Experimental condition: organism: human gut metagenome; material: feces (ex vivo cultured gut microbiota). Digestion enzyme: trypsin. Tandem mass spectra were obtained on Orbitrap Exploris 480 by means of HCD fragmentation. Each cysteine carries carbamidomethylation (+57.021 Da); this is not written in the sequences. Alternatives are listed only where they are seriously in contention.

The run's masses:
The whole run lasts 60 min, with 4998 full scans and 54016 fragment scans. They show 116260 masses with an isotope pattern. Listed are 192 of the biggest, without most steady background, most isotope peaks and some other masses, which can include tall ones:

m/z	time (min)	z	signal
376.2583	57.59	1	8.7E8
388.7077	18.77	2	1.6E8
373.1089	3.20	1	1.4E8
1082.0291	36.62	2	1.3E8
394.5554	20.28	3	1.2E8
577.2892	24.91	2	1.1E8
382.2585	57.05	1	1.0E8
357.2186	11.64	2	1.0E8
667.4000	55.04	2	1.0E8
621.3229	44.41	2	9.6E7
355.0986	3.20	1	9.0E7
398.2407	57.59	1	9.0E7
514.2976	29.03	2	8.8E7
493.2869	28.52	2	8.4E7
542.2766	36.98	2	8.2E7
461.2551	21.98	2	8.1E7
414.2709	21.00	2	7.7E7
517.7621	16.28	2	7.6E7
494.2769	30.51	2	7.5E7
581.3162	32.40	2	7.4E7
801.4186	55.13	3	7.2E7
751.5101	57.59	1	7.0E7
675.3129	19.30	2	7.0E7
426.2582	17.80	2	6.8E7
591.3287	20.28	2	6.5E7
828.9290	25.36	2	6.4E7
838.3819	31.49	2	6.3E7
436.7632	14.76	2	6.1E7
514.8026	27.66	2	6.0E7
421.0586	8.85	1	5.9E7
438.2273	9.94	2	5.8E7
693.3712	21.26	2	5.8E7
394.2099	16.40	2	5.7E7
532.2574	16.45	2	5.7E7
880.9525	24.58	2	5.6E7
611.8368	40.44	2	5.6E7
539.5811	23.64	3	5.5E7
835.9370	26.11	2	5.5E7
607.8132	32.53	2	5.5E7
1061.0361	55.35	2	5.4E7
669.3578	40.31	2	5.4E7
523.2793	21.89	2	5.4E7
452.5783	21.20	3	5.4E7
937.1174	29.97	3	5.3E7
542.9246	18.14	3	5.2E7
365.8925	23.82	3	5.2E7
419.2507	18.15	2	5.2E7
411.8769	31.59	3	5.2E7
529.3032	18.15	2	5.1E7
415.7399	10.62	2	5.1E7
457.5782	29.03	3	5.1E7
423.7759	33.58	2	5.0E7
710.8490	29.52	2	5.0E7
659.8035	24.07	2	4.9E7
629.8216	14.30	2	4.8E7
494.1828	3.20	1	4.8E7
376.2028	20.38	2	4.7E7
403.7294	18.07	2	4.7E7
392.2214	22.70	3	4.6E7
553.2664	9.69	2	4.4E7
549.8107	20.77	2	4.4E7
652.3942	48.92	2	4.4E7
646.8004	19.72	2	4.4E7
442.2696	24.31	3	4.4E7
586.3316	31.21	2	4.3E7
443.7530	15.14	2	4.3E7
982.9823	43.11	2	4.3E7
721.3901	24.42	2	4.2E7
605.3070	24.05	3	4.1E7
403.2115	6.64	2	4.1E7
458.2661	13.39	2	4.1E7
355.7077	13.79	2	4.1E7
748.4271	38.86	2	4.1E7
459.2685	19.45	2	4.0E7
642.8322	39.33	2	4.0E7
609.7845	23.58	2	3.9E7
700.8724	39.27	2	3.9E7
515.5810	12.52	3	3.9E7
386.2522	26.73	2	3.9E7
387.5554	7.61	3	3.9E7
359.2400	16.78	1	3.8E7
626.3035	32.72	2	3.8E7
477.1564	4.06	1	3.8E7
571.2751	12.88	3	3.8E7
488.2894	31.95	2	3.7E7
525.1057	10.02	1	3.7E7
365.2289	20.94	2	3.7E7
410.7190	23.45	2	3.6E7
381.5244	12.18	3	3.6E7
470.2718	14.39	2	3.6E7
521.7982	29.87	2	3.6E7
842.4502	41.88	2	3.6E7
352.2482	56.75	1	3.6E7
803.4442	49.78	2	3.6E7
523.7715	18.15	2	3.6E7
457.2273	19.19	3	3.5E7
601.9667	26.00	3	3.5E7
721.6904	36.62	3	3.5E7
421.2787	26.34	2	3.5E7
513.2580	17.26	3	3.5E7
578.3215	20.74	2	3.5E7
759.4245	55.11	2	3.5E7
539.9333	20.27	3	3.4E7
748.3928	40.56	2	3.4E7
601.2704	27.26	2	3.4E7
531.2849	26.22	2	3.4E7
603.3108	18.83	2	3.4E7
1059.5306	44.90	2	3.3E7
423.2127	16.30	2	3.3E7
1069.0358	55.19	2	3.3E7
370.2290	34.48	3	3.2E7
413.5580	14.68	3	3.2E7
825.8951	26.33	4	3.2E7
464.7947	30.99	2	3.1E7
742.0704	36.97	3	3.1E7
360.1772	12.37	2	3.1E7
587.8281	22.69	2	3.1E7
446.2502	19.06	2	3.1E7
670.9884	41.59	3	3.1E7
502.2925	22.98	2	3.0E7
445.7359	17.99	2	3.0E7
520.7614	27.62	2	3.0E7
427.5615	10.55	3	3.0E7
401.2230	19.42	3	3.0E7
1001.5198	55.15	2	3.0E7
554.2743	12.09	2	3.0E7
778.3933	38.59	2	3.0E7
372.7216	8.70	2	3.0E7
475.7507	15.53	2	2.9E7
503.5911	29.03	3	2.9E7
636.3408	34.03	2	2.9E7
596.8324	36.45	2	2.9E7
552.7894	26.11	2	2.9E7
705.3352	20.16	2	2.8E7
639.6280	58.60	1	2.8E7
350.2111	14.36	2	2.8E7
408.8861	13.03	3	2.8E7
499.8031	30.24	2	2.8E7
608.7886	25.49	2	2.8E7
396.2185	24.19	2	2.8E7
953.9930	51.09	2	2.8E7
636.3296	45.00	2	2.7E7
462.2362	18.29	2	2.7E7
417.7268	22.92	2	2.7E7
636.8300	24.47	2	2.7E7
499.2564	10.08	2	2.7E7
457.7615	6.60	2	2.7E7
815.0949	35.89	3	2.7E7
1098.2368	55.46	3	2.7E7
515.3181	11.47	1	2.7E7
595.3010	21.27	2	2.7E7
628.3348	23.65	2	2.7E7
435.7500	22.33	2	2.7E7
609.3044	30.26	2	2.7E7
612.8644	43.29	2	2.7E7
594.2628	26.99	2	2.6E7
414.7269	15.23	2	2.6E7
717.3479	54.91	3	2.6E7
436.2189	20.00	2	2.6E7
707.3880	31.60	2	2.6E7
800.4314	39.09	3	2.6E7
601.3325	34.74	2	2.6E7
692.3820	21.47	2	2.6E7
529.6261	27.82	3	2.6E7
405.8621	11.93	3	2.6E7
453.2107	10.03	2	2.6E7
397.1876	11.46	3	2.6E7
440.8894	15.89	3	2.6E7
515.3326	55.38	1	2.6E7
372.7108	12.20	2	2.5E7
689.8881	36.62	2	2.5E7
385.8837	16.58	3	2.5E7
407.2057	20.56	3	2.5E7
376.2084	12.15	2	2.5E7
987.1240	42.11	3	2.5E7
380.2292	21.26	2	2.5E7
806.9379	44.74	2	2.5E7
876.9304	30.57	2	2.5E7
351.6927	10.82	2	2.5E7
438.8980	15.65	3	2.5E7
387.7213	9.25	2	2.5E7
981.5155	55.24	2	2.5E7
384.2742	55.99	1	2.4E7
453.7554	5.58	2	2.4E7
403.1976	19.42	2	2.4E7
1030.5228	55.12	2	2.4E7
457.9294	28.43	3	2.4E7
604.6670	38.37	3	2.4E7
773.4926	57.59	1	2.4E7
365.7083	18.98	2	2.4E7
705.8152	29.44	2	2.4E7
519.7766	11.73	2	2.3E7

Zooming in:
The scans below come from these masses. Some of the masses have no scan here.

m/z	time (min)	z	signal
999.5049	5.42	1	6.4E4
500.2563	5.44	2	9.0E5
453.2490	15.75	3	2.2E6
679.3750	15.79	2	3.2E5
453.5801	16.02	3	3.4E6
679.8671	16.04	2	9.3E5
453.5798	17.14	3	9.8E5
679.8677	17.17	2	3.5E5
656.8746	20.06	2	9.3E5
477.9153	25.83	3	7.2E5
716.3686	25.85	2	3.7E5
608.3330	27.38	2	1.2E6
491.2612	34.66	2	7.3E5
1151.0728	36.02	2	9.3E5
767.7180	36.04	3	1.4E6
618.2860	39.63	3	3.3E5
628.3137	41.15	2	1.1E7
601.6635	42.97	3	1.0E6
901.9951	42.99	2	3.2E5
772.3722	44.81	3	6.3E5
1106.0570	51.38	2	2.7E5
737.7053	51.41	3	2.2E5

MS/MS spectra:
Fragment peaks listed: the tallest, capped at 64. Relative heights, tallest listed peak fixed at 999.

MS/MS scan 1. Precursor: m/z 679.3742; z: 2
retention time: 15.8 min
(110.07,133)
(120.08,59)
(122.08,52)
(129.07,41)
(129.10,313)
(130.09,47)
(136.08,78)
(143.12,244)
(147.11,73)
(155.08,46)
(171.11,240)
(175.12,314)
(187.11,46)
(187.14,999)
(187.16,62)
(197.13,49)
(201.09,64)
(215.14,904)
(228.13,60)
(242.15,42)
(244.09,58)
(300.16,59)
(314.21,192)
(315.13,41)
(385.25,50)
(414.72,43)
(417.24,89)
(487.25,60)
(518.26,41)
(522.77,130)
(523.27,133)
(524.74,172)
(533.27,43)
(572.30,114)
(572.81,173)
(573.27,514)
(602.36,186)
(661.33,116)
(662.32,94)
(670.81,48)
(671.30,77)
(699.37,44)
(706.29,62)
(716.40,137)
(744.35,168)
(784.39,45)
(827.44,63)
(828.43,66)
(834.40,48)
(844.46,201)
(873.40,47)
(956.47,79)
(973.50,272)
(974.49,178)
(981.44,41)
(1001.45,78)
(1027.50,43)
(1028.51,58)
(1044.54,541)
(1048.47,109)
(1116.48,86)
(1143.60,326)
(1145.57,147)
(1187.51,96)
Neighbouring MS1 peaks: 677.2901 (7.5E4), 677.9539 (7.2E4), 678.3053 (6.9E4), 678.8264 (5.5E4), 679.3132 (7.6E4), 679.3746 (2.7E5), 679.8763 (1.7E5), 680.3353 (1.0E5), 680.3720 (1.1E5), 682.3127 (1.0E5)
Best candidate: TLVAEQNGKIER (99%)
Peak annotations: 143.12 internal VA-CO; 171.11 internal VA; 175.12 y1; 187.14 a2; 197.13 b2-H2O; 201.09 internal AE; 215.14 b2; 300.16 internal VAE; 314.21 b3; 385.25 b4; 417.24 y3; 487.25 y8(2+); 522.77 y9(2+); 523.27 y9(2+)+i; 572.30 y10(2+); 602.36 y5; 699.37 y6-NH3; 716.40 y6; 827.44 y7-NH3; 844.46 y7; 956.47 y8-NH3; 973.50 y8; 1027.50 y9-NH3; 1044.54 y9; 1143.60 y10

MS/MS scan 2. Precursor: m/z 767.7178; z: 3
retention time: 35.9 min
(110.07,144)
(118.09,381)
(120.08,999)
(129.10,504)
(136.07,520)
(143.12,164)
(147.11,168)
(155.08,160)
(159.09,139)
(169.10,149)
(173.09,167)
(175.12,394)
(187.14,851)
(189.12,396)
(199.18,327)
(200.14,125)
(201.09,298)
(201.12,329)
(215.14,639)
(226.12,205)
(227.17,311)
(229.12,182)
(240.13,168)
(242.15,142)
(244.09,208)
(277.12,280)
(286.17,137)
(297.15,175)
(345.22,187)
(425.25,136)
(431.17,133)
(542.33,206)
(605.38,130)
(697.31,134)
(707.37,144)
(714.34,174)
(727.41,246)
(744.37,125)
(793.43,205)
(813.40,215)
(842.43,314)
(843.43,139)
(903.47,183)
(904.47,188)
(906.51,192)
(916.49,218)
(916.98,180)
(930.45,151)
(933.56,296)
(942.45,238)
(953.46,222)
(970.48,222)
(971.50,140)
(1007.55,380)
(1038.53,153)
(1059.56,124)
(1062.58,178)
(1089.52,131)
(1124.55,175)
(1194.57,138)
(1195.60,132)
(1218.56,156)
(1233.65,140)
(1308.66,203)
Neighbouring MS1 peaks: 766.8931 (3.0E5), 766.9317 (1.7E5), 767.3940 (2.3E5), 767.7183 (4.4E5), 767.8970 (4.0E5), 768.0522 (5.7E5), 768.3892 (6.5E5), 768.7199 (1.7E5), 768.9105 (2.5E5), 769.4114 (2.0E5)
Best candidate: TLAEGQNVEFEIQDGQKGPAAV (99%)
Peak annotations: 118.09 y1; 120.08 imm F; 187.14 a2; 189.12 y2; 215.14 b2; 226.12 internal GPA; 240.13 internal PAA; 242.15 y3-H2O; 286.17 b3; 297.15 internal GPAA; 542.33 y6; 697.31 b7-NH3; 714.34 b7; 727.41 y8; 813.40 b8; 842.43 y9; 942.45 b9; 953.46 y10-NH3; 970.48 y10; 1089.52 b10; 1195.60 y12-NH3; 1218.56 b11

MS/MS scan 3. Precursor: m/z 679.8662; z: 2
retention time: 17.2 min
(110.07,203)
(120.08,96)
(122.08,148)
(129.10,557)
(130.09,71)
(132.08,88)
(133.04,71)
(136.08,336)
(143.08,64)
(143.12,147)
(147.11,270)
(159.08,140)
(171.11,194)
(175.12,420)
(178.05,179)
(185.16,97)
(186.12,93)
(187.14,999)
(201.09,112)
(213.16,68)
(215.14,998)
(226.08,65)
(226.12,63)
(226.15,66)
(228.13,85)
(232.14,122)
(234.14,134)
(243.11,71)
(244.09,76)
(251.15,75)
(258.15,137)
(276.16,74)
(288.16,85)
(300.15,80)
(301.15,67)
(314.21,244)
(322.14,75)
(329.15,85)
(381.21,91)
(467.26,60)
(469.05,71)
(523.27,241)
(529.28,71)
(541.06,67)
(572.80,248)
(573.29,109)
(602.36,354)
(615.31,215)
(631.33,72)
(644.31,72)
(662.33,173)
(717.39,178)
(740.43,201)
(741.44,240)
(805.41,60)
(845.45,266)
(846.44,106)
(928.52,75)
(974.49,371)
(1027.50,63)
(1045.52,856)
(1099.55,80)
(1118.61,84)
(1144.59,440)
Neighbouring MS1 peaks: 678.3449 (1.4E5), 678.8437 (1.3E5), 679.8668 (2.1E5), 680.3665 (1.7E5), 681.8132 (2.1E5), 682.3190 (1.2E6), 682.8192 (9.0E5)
Compared with scan 1, the neutral mass is about 0.98 Da heavier. Shared peaks include scan 1's b2, b3, y1 and y5. Moved by the same mass, divided by the ion's charge: scan 1's y6 to 717.39, y7 to 845.45, y8 to 974.49, y9 to 1045.52, y9(2+) to 523.27.
Best candidate: TLVAEQN(deam)GKIER (99%)
Peak annotations: 143.12 internal VA-CO; 171.11 internal VA; 175.12 y1; 185.16 internal LV-CO; 186.12 internal GK; 187.14 a2; 201.09 internal AE; 213.16 internal LV; 215.14 b2; 244.09 internal QN(deam); 300.15 internal VAE; 301.15 internal N(deam)GK; 314.21 b3; 329.15 internal AEQ; 523.27 y9(2+); 572.80 y10(2+); 602.36 y5; 717.39 y6; 845.45 y7; 974.49 y8; 1045.52 y9; 1144.59 y10

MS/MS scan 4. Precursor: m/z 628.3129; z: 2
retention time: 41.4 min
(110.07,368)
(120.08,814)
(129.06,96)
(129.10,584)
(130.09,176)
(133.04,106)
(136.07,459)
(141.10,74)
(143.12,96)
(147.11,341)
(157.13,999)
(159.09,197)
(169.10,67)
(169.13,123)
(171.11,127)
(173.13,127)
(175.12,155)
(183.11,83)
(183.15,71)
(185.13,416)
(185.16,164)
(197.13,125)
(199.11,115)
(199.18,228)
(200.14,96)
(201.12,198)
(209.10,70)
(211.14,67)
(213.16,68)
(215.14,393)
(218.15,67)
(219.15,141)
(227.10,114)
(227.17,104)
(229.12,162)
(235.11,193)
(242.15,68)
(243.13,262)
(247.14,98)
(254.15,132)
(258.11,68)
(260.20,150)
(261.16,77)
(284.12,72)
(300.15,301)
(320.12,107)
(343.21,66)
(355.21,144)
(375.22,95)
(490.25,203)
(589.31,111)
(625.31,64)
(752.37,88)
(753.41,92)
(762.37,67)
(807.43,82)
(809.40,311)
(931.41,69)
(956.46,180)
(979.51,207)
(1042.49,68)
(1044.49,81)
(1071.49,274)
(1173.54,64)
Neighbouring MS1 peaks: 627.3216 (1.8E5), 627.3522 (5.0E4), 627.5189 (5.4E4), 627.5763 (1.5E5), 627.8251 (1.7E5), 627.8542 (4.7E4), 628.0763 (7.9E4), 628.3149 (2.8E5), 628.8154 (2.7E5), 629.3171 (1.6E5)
Best candidate: ALDFGYVDDLK (99%)
Peak annotations: 120.08 imm F; 129.10 y1-H2O; 130.09 y1-NH3; 136.07 imm Y; 147.11 y1; 157.13 a2; 185.13 b2; 201.12 internal LD-CO; 229.12 internal LD; 260.20 y2; 300.15 b3; 320.12 internal DFG; 375.22 y3; 490.25 y4; 589.31 y5; 752.37 y6; 809.40 y7; 956.46 y8; 1071.49 y9

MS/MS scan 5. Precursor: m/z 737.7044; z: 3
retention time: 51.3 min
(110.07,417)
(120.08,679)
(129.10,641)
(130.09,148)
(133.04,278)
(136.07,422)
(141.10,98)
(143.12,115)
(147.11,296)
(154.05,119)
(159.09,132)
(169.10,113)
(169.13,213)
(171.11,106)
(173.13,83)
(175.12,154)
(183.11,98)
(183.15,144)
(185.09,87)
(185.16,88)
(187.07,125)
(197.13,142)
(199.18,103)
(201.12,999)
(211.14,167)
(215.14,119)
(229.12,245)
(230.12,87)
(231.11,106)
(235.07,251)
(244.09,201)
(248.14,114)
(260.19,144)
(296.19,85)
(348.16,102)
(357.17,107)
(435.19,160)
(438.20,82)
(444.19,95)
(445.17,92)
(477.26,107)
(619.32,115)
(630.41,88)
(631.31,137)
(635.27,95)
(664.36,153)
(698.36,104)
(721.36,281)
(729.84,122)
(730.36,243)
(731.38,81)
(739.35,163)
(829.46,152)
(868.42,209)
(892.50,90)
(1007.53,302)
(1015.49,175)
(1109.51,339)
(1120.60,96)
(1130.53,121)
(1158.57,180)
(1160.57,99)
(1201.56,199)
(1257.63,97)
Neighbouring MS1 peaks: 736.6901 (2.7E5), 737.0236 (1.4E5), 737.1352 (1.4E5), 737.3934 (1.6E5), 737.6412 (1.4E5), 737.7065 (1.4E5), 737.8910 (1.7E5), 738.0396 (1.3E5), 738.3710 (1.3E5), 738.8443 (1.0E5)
Best candidate: SM(ox)ISPVVCSNIDDFSGLIIK (90%)
Peak annotations: 120.08 imm F; 129.10 y1-H2O; 130.09 y1-NH3; 133.04 imm C(cam); 147.11 y1; 235.07 b2; 260.19 y2; 296.19 internal PVV; 348.16 b3; 435.19 b4; 630.41 y6; 631.31 b6; 892.50 y8; 1007.53 y9; 1120.60 y10

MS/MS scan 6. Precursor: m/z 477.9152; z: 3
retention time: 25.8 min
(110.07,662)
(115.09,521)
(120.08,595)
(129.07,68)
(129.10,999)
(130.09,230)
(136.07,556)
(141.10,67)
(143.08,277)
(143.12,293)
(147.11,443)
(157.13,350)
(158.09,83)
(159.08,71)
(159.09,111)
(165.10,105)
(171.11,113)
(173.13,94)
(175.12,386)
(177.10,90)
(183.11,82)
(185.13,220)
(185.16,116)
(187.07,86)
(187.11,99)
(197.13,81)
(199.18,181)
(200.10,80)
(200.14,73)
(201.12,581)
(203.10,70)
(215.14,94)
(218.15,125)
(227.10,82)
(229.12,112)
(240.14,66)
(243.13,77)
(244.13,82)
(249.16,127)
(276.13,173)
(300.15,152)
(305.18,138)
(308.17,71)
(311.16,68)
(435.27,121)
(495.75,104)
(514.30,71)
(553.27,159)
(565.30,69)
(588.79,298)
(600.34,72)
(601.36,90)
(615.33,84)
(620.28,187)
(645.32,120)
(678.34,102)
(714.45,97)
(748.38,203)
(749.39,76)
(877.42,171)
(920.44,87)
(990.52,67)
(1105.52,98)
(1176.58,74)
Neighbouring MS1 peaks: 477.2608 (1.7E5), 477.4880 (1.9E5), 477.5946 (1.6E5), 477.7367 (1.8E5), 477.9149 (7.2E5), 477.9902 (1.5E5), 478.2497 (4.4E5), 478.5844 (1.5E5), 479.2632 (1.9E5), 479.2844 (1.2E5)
Best candidate: AAIADLEKAEDSAK (99%)
Peak annotations: 115.09 a2; 129.10 y1-H2O; 130.09 y1-NH3; 143.08 b2; 147.11 y1; 200.14 y2-H2O; 201.12 y2-NH3; 218.15 y2; 300.15 internal IAD; 305.18 y3; 495.75 y9(2+); 553.27 y10(2+); 588.79 y11(2+); 620.28 y6; 645.32 y12(2+); 748.38 y7; 877.42 y8; 990.52 y9; 1105.52 y10; 1176.58 y11

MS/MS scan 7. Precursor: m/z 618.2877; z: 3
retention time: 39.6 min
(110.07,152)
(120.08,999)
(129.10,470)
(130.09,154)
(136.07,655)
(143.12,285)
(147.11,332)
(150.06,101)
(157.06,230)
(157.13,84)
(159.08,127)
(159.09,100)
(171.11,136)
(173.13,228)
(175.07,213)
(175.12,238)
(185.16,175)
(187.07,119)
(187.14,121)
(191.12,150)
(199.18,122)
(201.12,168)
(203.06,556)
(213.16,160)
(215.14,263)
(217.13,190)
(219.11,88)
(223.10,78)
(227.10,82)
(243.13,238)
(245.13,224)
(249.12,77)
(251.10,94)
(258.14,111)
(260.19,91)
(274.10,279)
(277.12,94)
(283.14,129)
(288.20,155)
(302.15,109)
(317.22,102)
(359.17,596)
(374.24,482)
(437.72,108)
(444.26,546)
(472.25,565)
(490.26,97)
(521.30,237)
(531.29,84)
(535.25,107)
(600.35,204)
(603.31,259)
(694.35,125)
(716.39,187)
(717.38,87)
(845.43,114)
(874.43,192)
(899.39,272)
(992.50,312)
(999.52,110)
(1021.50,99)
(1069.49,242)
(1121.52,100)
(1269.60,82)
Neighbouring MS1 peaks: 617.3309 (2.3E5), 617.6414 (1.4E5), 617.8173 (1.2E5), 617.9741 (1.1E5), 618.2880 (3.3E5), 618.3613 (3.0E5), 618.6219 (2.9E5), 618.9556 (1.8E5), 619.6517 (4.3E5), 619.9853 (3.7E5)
Best candidate: SDAFYSLGIGEHDWQK (90%)
Peak annotations: 110.07 imm H; 120.08 imm F; 129.10 y1-H2O; 130.09 y1-NH3; 136.07 imm Y; 147.11 y1; 159.09 imm W; 175.07 a2; 203.06 b2; 258.14 y2-NH3; 274.10 b3; 535.25 y9(2+); 899.39 y7; 1069.49 y9; 1269.60 y11
Looks chimeric with: IEFEIGEEIR (2+), giving 175.12 y1; 243.13 b2; 288.20 y2; 603.31 y5; 716.39 y6; 845.43 y7; 992.50 y8

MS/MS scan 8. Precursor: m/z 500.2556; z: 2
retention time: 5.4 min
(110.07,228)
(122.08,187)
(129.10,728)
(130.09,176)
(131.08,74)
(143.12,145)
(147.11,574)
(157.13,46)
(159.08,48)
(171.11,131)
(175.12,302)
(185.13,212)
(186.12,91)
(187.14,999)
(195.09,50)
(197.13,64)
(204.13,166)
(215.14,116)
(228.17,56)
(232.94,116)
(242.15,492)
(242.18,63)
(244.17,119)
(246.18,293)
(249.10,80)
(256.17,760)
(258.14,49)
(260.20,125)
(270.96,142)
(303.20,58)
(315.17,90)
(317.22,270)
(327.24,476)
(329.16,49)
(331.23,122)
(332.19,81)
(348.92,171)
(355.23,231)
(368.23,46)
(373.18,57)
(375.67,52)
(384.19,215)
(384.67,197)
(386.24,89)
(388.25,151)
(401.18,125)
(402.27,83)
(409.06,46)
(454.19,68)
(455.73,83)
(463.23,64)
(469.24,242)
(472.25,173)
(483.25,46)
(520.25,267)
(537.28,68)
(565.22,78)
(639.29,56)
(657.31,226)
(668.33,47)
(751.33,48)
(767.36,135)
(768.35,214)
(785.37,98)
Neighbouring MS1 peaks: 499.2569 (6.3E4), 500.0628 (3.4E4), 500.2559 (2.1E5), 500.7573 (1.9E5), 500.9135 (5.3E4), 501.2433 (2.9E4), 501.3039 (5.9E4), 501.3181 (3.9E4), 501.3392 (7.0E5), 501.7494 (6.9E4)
Best candidate: TIQHGMQGK (99%)
Peak annotations: 110.07 imm H; 129.10 y1-H2O; 130.09 y1-NH3; 147.11 y1; 186.12 y2-H2O; 187.14 a2; 197.13 b2-H2O; 204.13 y2; 215.14 b2; 315.17 y3-NH3; 329.16 y6(2+); 332.19 y3; 384.67 y7-NH3(2+); 454.19 internal QHGM; 463.23 y4; 520.25 y5; 537.28 b5; 657.31 y6; 668.33 b6; 768.35 y7-NH3; 785.37 y7

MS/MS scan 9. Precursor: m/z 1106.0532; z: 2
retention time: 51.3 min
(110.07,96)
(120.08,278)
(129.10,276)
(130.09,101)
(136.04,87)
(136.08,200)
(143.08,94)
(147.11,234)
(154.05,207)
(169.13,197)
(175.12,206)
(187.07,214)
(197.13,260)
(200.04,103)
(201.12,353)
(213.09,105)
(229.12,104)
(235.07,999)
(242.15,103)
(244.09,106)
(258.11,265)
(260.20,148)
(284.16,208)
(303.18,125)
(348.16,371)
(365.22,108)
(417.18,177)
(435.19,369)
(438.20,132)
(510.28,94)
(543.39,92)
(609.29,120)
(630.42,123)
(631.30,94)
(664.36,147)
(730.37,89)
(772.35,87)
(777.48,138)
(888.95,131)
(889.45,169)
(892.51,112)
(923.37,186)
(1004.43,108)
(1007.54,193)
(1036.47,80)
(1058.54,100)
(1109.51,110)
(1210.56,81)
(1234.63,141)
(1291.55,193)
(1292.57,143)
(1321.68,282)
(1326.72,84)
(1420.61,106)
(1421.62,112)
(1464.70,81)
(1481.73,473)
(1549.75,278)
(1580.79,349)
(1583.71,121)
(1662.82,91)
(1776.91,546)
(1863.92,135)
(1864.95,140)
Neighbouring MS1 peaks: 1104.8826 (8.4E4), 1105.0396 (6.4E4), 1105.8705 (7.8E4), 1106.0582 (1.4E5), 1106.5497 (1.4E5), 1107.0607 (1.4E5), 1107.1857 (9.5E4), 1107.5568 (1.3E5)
Same neutral mass as scan 5, at another charge and at about the same time. Recurring here: that scan's b3, b4, b6, y1, y2, y6, y8 and y9.
Best candidate: SM(ox)ISPVVCSNIDDFSGLIIK (99%)
Peak annotations: 120.08 imm F; 129.10 y1-H2O; 130.09 y1-NH3; 147.11 y1; 169.13 internal PV-CO; 197.13 internal PV; 201.12 internal IS; 229.12 internal ID; 235.07 b2; 260.20 y2; 284.16 b3-CH4SO; 348.16 b3; 417.18 b4-H2O; 435.19 b4; 543.39 y5; 630.42 y6; 631.30 b6; 730.37 b7; 777.48 y7; 888.95 y16(2+); 889.45 y16(2+)+i; 892.51 y8; 1007.54 y9; 1321.68 y12; 1464.70 y13-NH3; 1481.73 y13; 1580.79 y14; 1662.82 y15-NH3; 1776.91 y16; 1863.92 y17

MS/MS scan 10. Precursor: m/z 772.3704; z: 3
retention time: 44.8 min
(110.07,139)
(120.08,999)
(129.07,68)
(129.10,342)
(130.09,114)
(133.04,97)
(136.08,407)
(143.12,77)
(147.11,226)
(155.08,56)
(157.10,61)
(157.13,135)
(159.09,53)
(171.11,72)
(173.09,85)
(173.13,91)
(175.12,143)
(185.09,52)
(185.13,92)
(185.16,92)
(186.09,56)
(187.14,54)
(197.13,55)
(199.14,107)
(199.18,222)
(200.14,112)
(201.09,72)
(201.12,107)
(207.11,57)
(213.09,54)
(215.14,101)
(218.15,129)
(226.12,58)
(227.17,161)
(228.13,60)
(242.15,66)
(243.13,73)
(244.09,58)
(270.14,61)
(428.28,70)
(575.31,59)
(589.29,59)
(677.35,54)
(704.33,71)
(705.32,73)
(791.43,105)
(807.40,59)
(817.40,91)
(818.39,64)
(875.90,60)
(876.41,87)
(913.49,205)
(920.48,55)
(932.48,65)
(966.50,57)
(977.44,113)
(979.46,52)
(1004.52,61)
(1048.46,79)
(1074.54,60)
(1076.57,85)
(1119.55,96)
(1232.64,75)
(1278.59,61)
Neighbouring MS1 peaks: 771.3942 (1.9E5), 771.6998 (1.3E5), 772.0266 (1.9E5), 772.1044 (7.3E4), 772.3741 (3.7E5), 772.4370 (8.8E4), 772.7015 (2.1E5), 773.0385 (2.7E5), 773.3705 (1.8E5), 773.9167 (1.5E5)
Best candidate: EAGGFLHLINSGAACLDANGEAK (90%)
Peak annotations: 110.07 imm H; 120.08 imm F; 129.10 y1-H2O; 130.09 y1-NH3; 133.04 imm C(cam); 147.11 y1; 173.09 a2; 186.09 internal AGG; 200.14 y2-H2O; 201.09 b2; 201.12 y2-NH3; 218.15 y2; 589.29 y6; 704.33 y7; 807.40 b8-H2O; 817.40 y8; 977.44 y9; 1048.46 y10

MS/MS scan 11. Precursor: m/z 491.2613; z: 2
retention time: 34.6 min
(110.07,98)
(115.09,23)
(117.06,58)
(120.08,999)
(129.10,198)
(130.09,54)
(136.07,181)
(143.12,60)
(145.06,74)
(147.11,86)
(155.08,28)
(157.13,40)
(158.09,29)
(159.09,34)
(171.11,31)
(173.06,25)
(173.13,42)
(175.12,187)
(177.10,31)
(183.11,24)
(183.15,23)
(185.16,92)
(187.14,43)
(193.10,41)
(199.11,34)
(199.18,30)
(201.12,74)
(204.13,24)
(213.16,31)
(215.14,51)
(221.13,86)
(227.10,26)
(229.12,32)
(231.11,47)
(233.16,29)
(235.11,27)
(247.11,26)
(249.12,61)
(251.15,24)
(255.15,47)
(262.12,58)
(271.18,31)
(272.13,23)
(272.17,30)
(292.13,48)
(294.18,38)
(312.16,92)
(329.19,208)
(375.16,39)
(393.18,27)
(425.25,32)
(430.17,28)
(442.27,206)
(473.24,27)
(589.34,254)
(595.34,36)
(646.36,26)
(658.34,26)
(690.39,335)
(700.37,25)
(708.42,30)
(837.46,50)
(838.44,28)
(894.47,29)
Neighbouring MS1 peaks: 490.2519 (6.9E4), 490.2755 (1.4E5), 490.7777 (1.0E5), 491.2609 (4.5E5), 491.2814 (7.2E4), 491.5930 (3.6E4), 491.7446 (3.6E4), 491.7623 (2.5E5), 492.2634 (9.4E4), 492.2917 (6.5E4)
Best candidate: SGFTFIGPR (99%)
Peak annotations: 117.06 a2; 120.08 imm F; 143.12 internal IG-CO; 145.06 b2; 155.08 internal GP; 158.09 y1-NH3; 171.11 internal IG; 175.12 y1; 221.13 internal FT-CO; 231.11 internal FT-H2O; 249.12 internal FT; 255.15 y2-NH3; 272.17 y2; 292.13 b3; 312.16 y3-NH3; 329.19 y3; 375.16 b4-H2O; 393.18 b4; 425.25 y4-NH3; 442.27 y4; 589.34 y5; 690.39 y6; 837.46 y7; 894.47 y8

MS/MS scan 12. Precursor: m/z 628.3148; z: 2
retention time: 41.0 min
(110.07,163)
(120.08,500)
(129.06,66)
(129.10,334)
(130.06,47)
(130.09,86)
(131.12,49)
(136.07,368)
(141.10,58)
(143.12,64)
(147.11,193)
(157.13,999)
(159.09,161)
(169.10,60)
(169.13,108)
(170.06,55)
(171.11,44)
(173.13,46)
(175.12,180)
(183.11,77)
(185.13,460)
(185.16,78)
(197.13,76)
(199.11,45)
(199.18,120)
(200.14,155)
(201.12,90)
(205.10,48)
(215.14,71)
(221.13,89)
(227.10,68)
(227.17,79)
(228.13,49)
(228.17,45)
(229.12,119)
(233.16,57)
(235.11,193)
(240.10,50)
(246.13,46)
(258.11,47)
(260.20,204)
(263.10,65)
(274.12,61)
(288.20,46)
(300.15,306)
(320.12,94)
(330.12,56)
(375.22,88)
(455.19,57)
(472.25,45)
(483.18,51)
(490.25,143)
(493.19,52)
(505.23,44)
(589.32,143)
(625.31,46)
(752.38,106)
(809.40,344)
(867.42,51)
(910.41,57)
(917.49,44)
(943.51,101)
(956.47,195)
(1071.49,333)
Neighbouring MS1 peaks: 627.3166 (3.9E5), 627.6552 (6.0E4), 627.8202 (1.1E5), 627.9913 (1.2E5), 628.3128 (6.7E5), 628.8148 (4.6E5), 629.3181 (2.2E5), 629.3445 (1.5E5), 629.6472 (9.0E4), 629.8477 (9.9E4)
The same precursor as scan 4 and at about the same time. Shared peaks include scan 4's y2, y3, y4, y5, y6, y7, y8 and y9.
Best candidate: ALDFGYVDDLK (99%)
Peak annotations: 120.08 imm F; 129.10 y1-H2O; 130.09 y1-NH3; 136.07 imm Y; 147.11 y1; 157.13 a2; 185.13 b2; 201.12 internal LD-CO; 205.10 internal FG; 229.12 internal LD; 235.11 internal DF-CO; 260.20 y2; 263.10 internal DF; 300.15 b3; 320.12 internal DFG; 375.22 y3; 490.25 y4; 493.19 internal YVDD; 589.32 y5; 752.38 y6; 809.40 y7; 956.47 y8; 1071.49 y9

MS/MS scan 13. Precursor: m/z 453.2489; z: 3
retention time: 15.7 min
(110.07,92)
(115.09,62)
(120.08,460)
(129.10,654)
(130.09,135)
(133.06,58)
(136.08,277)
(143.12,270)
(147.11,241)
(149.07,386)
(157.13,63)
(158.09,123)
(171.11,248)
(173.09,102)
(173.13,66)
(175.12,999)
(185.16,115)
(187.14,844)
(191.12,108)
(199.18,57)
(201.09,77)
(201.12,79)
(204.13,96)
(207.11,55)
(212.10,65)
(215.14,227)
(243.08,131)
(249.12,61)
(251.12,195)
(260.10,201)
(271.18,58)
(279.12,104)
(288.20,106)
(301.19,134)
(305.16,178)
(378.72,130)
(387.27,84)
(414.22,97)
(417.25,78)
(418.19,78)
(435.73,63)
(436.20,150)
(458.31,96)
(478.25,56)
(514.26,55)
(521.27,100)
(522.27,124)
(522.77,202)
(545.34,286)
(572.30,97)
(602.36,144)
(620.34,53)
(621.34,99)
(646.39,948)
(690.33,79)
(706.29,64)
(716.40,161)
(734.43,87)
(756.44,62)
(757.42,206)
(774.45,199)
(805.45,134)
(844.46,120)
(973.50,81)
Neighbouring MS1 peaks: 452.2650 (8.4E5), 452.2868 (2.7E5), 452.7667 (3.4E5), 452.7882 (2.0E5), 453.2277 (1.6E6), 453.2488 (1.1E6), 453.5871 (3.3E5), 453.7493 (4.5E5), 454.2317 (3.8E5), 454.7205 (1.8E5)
Same neutral mass as scan 1, at another charge and at about the same time. The peaks in common include that scan's b2, y1, y5, y6, y7, y8, y9(2+) and y10(2+).
Best candidate: TLVAEQNGKIER (90%)
Peak annotations: 158.09 y1-NH3; 175.12 y1; 187.14 a2; 215.14 b2; 414.22 y7-NH3(2+); 478.25 y8-H2O(2+); 514.26 y9-NH3(2+); 522.77 y9(2+); 545.34 y4; 572.30 y10(2+); 602.36 y5; 620.34 y11-NH3(2+); 716.40 y6; 844.46 y7; 973.50 y8

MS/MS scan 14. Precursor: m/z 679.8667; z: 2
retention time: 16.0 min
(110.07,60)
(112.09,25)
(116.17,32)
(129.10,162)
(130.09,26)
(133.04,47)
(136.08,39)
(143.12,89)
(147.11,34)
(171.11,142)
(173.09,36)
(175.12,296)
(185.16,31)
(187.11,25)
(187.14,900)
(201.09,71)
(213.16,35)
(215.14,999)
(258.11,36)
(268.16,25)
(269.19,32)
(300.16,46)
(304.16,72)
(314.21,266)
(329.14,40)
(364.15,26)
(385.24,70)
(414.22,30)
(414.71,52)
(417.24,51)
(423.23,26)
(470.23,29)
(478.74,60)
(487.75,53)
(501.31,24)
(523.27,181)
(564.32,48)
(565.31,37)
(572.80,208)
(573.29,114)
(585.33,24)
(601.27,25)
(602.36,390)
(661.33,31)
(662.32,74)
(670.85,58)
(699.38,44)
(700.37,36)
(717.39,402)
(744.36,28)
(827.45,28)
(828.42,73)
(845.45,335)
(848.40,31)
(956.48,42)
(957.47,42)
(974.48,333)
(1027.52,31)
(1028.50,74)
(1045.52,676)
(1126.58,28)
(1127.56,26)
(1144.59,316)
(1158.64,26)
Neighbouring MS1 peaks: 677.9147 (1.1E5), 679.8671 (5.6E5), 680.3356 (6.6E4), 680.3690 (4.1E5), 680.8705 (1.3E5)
Same precursor as scan 3. The peaks in common include that scan's y5, y6, y7, y8, y9, y9(2+), y10 and y10(2+).
Best candidate: TLVAEQN(deam)GKIER (99%)
Peak annotations: 112.09 imm R-NH3; 143.12 internal VA-CO; 171.11 internal VA; 173.09 internal AE-CO; 175.12 y1; 185.16 internal LV-CO; 187.14 a2; 201.09 internal AE; 213.16 internal LV; 215.14 b2; 258.11 internal EQ; 300.16 internal VAE; 304.16 y2; 314.21 b3; 329.14 internal AEQ; 385.24 b4; 414.22 y7-H2O(2+); 414.71 y7-NH3(2+); 417.24 y3; 423.23 y7(2+); 478.74 y8-H2O(2+); 487.75 y8(2+); 523.27 y9(2+); 572.80 y10(2+); 585.33 y5-NH3; 602.36 y5; 699.38 y6-H2O; 717.39 y6; 828.42 y7-NH3; 845.45 y7; 956.48 y8-H2O; 957.47 y8-NH3; 974.48 y8; 1028.50 y9-NH3; 1045.52 y9; 1126.58 y10-H2O; 1127.56 y10-NH3; 1144.59 y10

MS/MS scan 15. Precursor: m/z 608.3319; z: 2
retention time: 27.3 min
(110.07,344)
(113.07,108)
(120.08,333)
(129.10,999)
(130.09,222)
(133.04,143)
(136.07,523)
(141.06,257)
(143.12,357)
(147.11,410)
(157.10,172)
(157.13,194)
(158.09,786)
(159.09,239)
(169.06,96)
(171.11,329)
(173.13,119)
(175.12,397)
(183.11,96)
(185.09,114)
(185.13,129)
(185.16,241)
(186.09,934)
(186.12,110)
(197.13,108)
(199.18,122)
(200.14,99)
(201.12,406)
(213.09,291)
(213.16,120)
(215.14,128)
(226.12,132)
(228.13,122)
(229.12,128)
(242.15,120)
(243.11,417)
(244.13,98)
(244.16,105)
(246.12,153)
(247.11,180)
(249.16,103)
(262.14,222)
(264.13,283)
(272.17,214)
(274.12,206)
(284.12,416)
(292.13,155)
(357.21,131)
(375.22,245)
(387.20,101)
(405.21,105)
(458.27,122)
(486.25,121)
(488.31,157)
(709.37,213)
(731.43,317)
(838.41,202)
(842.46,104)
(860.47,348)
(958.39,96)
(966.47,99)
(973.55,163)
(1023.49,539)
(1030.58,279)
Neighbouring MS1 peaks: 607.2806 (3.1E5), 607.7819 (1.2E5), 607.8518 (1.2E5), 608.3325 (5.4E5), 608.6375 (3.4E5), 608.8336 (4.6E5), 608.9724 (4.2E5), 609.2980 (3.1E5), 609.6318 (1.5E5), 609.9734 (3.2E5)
Best candidate: NAGLEGSVIIDK (99%)
Peak annotations: 129.10 y1-H2O; 130.09 y1-NH3; 147.11 y1; 158.09 a2; 169.06 b2-NH3; 186.09 b2; 242.15 internal AGL; 243.11 b3; 244.13 y2-H2O; 262.14 y2; 357.21 y3-H2O; 375.22 y3; 488.31 y4; 731.43 y7; 842.46 y8-H2O; 860.47 y8; 973.55 y9; 1030.58 y10

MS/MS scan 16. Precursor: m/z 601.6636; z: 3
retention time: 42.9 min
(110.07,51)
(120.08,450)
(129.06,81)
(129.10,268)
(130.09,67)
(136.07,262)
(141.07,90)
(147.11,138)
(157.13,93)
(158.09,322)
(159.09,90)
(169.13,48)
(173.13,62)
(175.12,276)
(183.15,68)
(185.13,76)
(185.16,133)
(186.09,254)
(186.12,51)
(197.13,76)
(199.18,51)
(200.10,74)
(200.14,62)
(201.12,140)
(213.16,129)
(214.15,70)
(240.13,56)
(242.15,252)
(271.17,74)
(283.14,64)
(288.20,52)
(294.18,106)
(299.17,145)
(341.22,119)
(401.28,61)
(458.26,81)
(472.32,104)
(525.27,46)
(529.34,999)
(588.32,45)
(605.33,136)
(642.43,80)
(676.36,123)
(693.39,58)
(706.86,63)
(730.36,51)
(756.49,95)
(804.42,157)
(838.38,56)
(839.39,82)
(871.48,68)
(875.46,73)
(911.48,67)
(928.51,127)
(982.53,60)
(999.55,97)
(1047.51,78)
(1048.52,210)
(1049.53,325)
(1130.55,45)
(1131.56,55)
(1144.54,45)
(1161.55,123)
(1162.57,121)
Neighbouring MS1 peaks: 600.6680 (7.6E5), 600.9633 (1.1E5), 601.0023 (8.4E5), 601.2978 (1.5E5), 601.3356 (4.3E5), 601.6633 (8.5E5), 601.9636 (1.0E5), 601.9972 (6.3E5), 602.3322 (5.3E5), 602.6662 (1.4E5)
Best candidate: LQIQFQQLQASETLR (90%)
Peak annotations: 120.08 imm F; 158.09 y1-NH3; 175.12 y1; 186.12 y3-H2O(2+); 214.15 a2; 242.15 b2; 271.17 y2-NH3; 288.20 y2; 605.33 y5; 676.36 y6; 804.42 y7; 982.53 b8-NH3; 999.55 b8

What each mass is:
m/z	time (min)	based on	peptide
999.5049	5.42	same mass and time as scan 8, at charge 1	TIQHGMQGK
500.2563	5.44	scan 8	TIQHGMQGK
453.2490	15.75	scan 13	TLVAEQNGKIER
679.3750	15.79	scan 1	TLVAEQNGKIER
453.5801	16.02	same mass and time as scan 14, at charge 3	TLVAEQN(deam)GKIER
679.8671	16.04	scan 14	TLVAEQN(deam)GKIER
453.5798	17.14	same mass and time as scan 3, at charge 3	TLVAEQN(deam)GKIER
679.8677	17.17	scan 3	TLVAEQN(deam)GKIER
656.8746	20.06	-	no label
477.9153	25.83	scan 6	AAIADLEKAEDSAK
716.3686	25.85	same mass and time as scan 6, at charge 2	AAIADLEKAEDSAK
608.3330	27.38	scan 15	NAGLEGSVIIDK
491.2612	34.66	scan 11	SGFTFIGPR
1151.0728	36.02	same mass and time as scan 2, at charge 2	TLAEGQNVEFEIQDGQKGPAAV
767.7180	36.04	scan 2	TLAEGQNVEFEIQDGQKGPAAV
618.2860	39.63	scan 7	SDAFYSLGIGEHDWQK
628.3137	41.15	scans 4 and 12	ALDFGYVDDLK
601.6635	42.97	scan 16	LQIQFQQLQASETLR
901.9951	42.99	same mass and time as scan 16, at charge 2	LQIQFQQLQASETLR
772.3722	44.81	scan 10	EAGGFLHLINSGAACLDANGEAK
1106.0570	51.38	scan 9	SM(ox)ISPVVCSNIDDFSGLIIK
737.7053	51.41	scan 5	SM(ox)ISPVVCSNIDDFSGLIIK